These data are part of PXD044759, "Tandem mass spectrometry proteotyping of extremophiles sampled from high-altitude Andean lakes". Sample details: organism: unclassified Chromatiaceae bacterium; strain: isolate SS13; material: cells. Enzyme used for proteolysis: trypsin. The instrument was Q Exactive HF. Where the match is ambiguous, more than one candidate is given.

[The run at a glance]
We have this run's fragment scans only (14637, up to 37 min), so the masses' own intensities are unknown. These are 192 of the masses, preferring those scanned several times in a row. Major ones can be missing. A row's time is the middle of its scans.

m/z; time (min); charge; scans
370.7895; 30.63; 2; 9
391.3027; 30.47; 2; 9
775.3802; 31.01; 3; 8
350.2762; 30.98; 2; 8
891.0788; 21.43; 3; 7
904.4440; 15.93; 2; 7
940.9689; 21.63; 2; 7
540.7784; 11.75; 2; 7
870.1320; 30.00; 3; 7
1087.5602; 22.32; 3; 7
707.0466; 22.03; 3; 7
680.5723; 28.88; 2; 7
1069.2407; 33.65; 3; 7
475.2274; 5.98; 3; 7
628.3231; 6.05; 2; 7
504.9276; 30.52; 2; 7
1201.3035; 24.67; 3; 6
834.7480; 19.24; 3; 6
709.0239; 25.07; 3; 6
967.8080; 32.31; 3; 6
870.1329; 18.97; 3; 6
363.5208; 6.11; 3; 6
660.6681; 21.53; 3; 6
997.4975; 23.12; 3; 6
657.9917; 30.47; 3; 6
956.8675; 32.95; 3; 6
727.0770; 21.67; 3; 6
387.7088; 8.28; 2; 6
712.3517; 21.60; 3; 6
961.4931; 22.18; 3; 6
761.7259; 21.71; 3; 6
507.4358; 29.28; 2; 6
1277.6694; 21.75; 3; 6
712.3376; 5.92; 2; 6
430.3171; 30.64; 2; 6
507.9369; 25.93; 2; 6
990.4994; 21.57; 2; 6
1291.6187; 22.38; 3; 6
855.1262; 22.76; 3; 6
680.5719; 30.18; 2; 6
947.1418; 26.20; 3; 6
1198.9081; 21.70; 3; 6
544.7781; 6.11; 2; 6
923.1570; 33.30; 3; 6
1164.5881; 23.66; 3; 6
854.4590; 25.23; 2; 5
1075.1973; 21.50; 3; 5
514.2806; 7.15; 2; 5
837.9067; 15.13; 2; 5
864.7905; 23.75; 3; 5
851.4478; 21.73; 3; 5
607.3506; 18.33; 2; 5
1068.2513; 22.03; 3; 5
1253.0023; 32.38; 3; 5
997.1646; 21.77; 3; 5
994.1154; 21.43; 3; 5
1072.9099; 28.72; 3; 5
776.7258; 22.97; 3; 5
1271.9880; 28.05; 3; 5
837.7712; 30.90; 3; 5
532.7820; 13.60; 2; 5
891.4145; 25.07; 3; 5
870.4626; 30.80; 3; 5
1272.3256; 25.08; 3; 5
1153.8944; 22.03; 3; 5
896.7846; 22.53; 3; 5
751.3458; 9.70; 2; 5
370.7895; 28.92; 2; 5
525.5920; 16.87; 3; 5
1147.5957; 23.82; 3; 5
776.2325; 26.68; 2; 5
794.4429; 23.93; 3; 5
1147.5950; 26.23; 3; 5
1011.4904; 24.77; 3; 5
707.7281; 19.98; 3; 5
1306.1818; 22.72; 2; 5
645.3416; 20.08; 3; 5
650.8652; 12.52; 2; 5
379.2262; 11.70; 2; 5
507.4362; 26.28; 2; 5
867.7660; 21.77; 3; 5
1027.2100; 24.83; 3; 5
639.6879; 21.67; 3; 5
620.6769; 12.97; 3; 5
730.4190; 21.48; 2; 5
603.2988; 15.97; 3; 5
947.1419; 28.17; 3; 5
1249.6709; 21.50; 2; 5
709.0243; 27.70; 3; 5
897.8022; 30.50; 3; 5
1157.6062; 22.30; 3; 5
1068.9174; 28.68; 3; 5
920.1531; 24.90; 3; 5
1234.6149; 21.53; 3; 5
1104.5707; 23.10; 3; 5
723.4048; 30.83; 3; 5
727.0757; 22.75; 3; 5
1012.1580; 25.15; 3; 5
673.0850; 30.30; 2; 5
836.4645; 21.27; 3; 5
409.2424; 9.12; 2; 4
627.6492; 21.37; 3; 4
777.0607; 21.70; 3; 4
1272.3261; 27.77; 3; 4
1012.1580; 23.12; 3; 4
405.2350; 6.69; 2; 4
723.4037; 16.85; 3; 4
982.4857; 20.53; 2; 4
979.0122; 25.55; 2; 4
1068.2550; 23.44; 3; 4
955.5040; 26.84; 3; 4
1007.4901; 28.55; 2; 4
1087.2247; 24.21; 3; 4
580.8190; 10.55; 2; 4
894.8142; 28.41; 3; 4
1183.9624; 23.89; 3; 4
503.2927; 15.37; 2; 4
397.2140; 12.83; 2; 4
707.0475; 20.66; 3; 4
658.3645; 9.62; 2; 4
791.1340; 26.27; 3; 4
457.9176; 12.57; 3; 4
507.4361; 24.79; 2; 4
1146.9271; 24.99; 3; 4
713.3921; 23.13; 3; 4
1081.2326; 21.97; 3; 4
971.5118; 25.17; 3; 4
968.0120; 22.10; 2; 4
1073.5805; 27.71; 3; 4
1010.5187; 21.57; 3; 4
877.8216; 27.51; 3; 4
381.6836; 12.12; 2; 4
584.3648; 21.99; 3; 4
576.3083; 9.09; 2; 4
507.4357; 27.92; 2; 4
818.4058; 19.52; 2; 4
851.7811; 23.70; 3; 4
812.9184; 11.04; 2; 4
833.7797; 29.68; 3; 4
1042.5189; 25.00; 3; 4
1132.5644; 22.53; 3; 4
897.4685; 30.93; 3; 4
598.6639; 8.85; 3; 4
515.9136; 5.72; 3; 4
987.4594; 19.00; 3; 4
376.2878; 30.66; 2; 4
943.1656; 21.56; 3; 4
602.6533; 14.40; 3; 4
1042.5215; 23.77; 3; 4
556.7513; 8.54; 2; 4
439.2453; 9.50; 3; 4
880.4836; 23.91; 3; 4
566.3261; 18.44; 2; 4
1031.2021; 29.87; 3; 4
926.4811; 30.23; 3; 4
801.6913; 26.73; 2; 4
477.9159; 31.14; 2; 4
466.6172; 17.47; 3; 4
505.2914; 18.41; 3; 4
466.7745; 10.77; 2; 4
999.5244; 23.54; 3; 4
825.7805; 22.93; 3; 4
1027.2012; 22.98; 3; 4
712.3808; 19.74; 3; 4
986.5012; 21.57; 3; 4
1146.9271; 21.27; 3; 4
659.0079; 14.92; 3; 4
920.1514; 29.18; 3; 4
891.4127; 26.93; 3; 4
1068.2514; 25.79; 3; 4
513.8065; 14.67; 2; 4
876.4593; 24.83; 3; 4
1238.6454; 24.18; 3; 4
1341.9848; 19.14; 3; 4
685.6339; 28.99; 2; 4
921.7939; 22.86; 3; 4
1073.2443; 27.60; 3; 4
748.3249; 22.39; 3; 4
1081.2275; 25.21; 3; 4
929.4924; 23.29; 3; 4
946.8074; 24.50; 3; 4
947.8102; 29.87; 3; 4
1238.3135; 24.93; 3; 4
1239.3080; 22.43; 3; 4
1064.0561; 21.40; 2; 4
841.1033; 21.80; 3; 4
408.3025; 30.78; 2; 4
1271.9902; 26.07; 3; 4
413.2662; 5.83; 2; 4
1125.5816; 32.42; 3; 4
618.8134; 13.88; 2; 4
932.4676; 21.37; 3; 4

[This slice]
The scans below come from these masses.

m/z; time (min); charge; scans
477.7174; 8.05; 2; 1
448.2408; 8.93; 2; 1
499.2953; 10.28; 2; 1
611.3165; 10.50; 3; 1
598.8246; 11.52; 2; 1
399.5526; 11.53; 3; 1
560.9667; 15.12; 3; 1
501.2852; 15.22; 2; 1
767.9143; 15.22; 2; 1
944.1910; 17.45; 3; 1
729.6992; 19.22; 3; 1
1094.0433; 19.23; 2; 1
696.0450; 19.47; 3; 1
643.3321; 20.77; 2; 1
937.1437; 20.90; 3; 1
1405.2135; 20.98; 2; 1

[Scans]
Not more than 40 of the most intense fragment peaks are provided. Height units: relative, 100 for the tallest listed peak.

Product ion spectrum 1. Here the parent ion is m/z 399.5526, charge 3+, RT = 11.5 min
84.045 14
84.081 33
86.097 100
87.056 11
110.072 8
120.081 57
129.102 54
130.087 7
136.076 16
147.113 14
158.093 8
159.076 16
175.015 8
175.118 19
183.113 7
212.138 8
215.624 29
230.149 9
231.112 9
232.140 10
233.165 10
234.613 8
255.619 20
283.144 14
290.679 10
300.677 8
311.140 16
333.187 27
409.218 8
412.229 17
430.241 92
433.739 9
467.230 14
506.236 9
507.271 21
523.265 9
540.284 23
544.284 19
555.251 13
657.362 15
Peak identities: imm. L/I 86.097, y4 430.241, imm. F 120.081, imm. K-NH3 84.081, y4 2+ 215.624, y3 333.187, b4 540.284, y1 175.118, y5 544.284, y4-H2O 412.229, internal YF 311.140, internal TG 159.076, imm. Y 136.076, y6 657.362, internal YF-CO 283.144, imm. N 87.056, y2 232.140, b2 230.149, y1-NH3 158.093, b2-H2O 212.138
Proposed peptide: TKYFINPTGR
Estimated confidence: almost certain, 98%
Could also be: none

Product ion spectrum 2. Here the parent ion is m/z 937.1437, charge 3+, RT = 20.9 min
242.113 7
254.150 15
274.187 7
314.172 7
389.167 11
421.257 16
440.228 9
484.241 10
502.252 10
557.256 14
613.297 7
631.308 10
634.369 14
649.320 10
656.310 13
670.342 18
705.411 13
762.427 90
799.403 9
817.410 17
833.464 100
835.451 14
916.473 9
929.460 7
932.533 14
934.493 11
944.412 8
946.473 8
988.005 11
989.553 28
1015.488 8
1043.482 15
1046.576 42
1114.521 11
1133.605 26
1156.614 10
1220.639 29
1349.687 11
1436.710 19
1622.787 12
Peak identities: y8 833.464, y7 762.427, y11 1046.576, y13 1220.639, y10 989.553, y12 1133.605, y3 421.257, internal VPG 254.150, y9 932.533, y5 634.369, y6 705.411, y14 1349.687, b4 389.167, b5 502.252, b5-H2O 484.241, b6-H2O 631.308, b6 649.320, internal PGVW 440.228, b3-H2O 242.113, internal AEL 314.172, y2 274.187
Proposed peptide: STAELFTVVPGVWAESSGGVAGANVFVR at M+2
Estimated confidence: highly likely, 90%
Could also be: none

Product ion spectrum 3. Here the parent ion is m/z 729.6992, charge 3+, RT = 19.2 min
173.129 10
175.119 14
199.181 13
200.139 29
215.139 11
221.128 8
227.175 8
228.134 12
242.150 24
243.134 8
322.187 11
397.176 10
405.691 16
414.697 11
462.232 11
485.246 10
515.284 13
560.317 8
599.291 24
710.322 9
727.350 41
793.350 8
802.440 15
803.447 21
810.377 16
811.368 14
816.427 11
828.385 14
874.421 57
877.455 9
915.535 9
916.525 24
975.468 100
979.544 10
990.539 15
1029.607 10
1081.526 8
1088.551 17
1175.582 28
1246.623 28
Peak identities: y7 975.468, y6 874.421, y9 1175.582, y10 1246.623, y4 599.291, b2 242.150, y8 1088.551, b7-H2O 810.377, y1 175.119, b7 828.385, internal TL 215.139, y2 322.187, y3 485.246, b10-H2O 1081.526
Proposed peptide: IQNENQTLASITFQNYFR
Estimated confidence: almost certain, 99%
Could also be: none

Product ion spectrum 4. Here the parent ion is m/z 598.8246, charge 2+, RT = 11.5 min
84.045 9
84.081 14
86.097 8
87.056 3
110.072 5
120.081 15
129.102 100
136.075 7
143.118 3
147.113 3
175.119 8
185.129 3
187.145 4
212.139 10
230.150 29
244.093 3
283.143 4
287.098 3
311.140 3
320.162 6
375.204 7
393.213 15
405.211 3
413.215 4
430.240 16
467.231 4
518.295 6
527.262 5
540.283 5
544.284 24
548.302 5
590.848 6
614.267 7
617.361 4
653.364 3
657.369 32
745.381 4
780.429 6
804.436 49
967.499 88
The same neutral mass as scan 1, at another charge and at about the same time. Shared peaks include that scan's b2, b4, y1, y4, y5 and y6.
Peak identities: y8 967.499, y7 804.436, y6 657.369, b2 230.150, y5 544.284, y4 430.240, b3 393.213, imm. F 120.081, imm. K-NH3 84.081, b2-H2O 212.139, y1 175.119, imm. L/I 86.097, imm. Y 136.075, b3-H2O 375.204, y5-NH3 527.262, y9 2+ 548.302, b4 540.283, y4-NH3 413.215, internal YF-CO 283.143, internal YF 311.140, imm. N 87.056, b5 653.364
Proposed peptide: TKYFINPTGR
Estimated confidence: almost certain, 99%
Could also be: none

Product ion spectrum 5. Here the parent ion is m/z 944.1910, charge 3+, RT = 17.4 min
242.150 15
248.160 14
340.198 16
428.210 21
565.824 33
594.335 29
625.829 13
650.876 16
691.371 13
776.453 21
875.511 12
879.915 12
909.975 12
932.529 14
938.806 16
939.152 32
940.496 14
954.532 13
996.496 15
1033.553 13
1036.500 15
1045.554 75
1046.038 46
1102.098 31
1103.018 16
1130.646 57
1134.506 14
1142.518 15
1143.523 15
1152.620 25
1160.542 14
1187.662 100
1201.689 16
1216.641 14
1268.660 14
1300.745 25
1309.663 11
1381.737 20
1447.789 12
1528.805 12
Peak identities: y12 1187.662, y11 1130.646, y11 2+ 565.824, y12 2+ 594.335, y13 1300.745, y7 776.453, b5 428.210, b14 1381.737, y13 2+ 650.876, internal PNK 340.198, b3 242.150, y9 932.529, b13 1268.660, b19-NH3 2+ 940.496, y2 248.160, b14 2+ 691.371, b13-H2O 2+ 625.829, b15 1528.805, y8 875.511, y14 1447.789
Proposed peptide: AGLADPNKPIGSFLFLGPTGVGKTELTK at M+2
Estimated confidence: highly likely, 90%
Could also be: none

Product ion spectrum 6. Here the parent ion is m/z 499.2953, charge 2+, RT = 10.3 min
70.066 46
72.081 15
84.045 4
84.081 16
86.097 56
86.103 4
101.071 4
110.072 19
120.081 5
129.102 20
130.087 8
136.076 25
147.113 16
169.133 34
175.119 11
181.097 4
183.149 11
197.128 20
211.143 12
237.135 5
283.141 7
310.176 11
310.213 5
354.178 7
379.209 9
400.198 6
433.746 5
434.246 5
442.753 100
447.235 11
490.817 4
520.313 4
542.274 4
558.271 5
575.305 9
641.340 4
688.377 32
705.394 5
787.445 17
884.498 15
Peak identities: y7 2+ 442.753, imm. L/I 86.097, imm. P 70.066, internal PV-CO 169.133, y5 688.377, imm. Y 136.076, internal PV 197.128, y1-H2O 129.102, imm. H 110.072, y6 787.445, imm. K-NH3 84.081, y1 147.113, y7 884.498, imm. V 72.081, b2 211.143, y3 447.235, y2 310.176, a2 183.149, internal IQH 379.209, y1-NH3 130.087, y4-NH3 558.271, b3 310.213, imm. Q-NH3 84.045, internal IQHY 542.274, imm. Q 101.071
Proposed peptide: IPVIQHYK
Estimated confidence: almost certain, 99%
Could also be: none

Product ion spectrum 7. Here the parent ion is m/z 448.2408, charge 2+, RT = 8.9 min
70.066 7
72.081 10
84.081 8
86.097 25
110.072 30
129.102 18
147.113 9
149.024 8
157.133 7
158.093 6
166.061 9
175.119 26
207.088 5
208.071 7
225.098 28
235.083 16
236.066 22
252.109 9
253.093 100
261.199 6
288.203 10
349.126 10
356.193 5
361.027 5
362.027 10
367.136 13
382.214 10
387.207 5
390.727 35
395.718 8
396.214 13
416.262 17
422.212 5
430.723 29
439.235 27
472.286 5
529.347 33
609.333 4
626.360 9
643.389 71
Peak identities: b2 253.093, y5 643.389, y6 2+ 390.727, y4 529.347, imm. H 110.072, a2 225.098, precursor-H2O 2+ 439.235, y1 175.119, imm. L/I 86.097, y3 416.262, b2-H2O 235.083, b3 367.136, y6-NH3 2+ 382.214, y2 288.203, b3-H2O 349.126, y5-NH3 626.360, internal HN 252.109, y1-NH3 158.093, internal NLQ 356.193
Proposed peptide: DHNLQIR
Estimated confidence: almost certain, 99%
Could also be: none

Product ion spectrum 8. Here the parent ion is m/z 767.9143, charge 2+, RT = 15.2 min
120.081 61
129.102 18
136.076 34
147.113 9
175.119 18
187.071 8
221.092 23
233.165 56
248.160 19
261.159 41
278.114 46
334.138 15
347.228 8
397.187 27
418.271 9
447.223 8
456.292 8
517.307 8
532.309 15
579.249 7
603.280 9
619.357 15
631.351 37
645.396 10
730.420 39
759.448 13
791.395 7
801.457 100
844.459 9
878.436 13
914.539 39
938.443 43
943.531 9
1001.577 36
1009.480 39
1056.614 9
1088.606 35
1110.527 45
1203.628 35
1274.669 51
Peak identities: y8 801.457, imm. F 120.081, a2 233.165, y13 1274.669, b2 261.159, y7 730.420, y9 914.539, y6 631.351, y10 1001.577, y12 1203.628, y11 1088.606, y1 175.119, internal FAD 334.138, b6-H2O 603.280, y5 517.307, b4 447.223, internal AD 187.071
Proposed peptide: IFADSSIAVNATAVR
Estimated confidence: almost certain, 99%
Could also be: none

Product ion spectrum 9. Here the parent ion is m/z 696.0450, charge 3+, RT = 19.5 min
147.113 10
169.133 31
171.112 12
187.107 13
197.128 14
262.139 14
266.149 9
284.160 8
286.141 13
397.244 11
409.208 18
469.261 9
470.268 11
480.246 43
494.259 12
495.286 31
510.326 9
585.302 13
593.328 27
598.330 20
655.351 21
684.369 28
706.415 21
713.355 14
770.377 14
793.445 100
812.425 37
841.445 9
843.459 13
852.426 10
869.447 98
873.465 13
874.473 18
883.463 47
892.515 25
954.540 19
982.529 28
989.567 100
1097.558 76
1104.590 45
Peak identities: y7 793.445, y9 989.567, b8 869.447, b10 1097.558, y10 1104.590, y4 480.246, b7 812.425, internal PV-CO 169.133, y9 2+ 495.286, b6 684.369, b9 982.529, y5 593.328, y8 892.515, y6 706.415, a9 954.540, y3 409.208, y2 262.139, internal PV 197.128, b5 585.302, a2 187.107, internal GID 286.141, internal GI 171.112, b4 470.268, internal PVSL 397.244, b8-NH3 852.426, y1 147.113, internal PVS-H2O 266.149, internal PVSLI 510.326, internal PVS 284.160
Proposed peptide: VDVRDVQGIDPVSLIAFDK
Estimated confidence: almost certain, 99%
Could also be: none

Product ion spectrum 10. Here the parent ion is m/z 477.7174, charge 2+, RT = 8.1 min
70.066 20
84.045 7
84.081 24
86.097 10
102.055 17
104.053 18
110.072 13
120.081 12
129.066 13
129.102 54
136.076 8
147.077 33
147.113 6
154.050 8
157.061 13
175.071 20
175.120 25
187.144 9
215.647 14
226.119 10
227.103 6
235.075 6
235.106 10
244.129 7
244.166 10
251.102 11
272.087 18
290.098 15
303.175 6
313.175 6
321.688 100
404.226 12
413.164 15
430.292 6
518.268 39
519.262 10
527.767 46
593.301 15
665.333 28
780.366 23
Peak identities: y4 518.268, a2 147.077, y5 665.333, y1 175.120, y6 780.366, b2 175.071, b3-H2O 272.087, b3 290.098, b2-H2O 157.061, imm. F 120.081, y3 404.226, imm. Q-NH3 84.045, y2 303.175
Proposed peptide: SSDFNTQR
Estimated confidence: almost certain, 99%
Could also be: none

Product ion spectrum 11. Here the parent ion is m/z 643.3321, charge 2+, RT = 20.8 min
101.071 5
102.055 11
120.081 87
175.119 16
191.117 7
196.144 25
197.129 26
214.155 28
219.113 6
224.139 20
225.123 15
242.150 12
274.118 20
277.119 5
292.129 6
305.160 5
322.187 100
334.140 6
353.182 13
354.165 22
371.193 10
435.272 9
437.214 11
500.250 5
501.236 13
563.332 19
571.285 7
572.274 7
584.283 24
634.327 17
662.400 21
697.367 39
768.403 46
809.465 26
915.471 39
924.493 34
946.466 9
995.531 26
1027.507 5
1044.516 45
Peak identities: y2 322.187, imm. F 120.081, y6 768.403, y8 1044.516, y7 915.471, y5 697.367, a2 214.155, y4 584.283, b3-NH3 354.165, b2-H2O 224.139, precursor-H2O 2+ 634.327, y1 175.119, b2-NH3 225.123, b4-NH3 501.236, b3-H2O 353.182, b2 242.150, imm. E 102.055, y3 437.214, b3 371.193, b8-H2O 946.466, internal FA-CO 191.117, b5-NH3 572.274, b5-H2O 571.285, internal FA 219.113, internal EF 277.119, b4-H2O 500.250, y2-NH3 305.160, a1 101.071
Proposed peptide: QLEFALFDFR
Estimated confidence: almost certain, 99%
Could also be: none

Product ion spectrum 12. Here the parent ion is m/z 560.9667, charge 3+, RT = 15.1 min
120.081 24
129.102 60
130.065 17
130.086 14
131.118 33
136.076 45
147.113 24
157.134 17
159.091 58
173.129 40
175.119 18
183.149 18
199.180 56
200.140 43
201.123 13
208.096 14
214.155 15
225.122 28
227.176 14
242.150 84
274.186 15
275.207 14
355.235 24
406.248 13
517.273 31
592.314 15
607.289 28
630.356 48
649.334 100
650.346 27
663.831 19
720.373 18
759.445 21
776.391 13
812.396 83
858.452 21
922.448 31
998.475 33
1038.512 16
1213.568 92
Peak identities: y6 649.334, y11 1213.568, b2 242.150, y7 812.396, y1-H2O 129.102, imm. W 159.091, internal LI-CO 199.180, imm. Y 136.076, y8 998.475, b2-NH3 225.122, y11 2+ 607.289, b3 355.235, y1 147.113, y12 2+ 663.831, y13 2+ 720.373, y5 592.314, a2 214.155, y2 275.207, y1-NH3 130.086, internal LI 227.176, y3 406.248
Proposed peptide: IQLIGGTWYGGEMKK
Estimated confidence: almost certain, 99%
Could also be: none

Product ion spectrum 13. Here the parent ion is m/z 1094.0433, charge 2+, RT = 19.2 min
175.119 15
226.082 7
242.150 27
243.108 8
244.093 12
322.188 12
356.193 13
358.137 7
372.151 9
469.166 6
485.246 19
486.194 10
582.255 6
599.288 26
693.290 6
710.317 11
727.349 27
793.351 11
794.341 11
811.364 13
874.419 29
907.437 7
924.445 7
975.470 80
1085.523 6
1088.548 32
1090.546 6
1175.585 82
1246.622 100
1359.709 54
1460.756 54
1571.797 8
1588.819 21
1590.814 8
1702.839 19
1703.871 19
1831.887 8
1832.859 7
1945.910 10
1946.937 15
Same neutral mass as scan 3, in a different charge state and at about the same time. Shared peaks include that scan's y1, y2, y3, y6, y7, y8, y9 and y10.
Peak identities: y10 1246.622, y9 1175.585, y7 975.470, b13 1460.756, y11 1359.709, y8 1088.548, y6 874.419, b2 242.150, b5 599.288, b14 1588.819, y3 485.246, b15 1702.839, y1 175.119, b7-NH3 811.364, b3 356.193, internal NE 244.093, y2 322.188, b6-NH3 710.317, internal QNEN 486.194, internal QNE 372.151, y15 1831.887, internal QN 243.108, y15-H2O 2+ 907.437, internal NE-H2O 226.082, internal NEN 358.137, b8-NH3 924.445, b5-NH3 582.255, precursor-NH3 2+ 1085.523
Proposed peptide: IQNENQTLASITFQNYFR
Estimated confidence: almost certain, 99%
Could also be: none

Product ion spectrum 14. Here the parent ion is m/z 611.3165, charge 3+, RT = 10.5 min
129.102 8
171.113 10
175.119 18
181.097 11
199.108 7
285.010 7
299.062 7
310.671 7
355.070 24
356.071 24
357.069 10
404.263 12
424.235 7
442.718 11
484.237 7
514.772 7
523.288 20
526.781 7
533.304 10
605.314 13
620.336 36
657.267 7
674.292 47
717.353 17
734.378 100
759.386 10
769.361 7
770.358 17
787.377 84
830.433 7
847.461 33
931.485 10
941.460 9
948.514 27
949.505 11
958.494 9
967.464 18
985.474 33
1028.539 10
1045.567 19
Peak identities: y6 734.378, b6 787.377, b5 674.292, y5 620.336, y7 847.461, b8 985.474, y8 948.514, y9 2+ 523.288, y9 1045.567, b8-H2O 967.464, y1 175.119, b6-NH3 770.358, y6-NH3 717.353, precursor-H2O 3+ 605.314, y3 404.263, internal PT-H2O 181.097, b7 2+ 442.718, internal PT-CO 171.113, a6 759.386, y9-NH3 1028.539, y4 533.304, y8-NH3 931.485, y5 2+ 310.671, y7 2+ 424.235, b5-NH3 657.267, b6-H2O 769.361, y7-NH3 830.433, b8-H2O 2+ 484.237, y9-NH3 2+ 514.772, internal PT 199.108
Proposed peptide: QMREELPTINSETKR
Estimated confidence: almost certain, 99%
Could also be: none

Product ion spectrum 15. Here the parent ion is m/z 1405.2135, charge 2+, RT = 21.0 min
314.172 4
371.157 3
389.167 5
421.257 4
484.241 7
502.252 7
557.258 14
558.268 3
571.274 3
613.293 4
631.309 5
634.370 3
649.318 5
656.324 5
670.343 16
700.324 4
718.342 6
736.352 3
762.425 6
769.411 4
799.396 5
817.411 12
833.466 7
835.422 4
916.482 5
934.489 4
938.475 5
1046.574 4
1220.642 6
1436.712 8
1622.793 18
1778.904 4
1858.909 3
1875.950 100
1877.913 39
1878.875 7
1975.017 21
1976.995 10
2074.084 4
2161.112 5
Peak identities: y8 833.466, b5 502.252, b5-H2O 484.241, y13 1220.642, y7 762.425, b4 389.167, b6-H2O 631.309, b6 649.318, internal AEL 314.172, y11 1046.574, y3 421.257, b4-H2O 371.157, y5 634.370
Proposed peptide: STAELFTVVPGVWAESSGGVAGANVFVR at M+2
Estimated confidence: highly likely, 90%
Could also be: none

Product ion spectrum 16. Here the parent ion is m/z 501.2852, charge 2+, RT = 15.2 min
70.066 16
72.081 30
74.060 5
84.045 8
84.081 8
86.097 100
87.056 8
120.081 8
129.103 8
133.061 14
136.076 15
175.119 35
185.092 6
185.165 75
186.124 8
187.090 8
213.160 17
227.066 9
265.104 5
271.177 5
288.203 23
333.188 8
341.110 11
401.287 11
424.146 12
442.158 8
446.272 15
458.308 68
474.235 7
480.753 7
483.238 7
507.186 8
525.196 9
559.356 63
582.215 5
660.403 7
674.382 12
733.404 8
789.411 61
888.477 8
Peak identities: imm. L/I 86.097, a2 185.165, y5 559.356, y7 789.411, y1 175.119, imm. V 72.081, b2 213.160, y4 446.272, y6 674.382, y3 333.188, y8 888.477, y5-H2O 2+ 271.177
Proposed peptide: LVDDLLSAR
Estimated confidence: almost certain, 99%
Could also be: none

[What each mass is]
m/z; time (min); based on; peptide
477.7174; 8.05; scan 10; SSDFNTQR
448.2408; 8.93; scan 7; DHNLQIR
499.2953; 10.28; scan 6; IPVIQHYK
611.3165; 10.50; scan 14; QMREELPTINSETKR
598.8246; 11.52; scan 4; TKYFINPTGR
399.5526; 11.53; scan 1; TKYFINPTGR
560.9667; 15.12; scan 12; IQLIGGTWYGGEMKK
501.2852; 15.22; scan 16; LVDDLLSAR
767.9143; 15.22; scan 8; IFADSSIAVNATAVR
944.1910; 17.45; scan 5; AGLADPNKPIGSFLFLGPTGVGKTELTK at M+2
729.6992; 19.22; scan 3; IQNENQTLASITFQNYFR
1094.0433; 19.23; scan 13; IQNENQTLASITFQNYFR
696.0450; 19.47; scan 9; VDVRDVQGIDPVSLIAFDK
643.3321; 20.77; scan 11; QLEFALFDFR
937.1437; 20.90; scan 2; STAELFTVVPGVWAESSGGVAGANVFVR at M+2
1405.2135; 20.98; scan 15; STAELFTVVPGVWAESSGGVAGANVFVR at M+2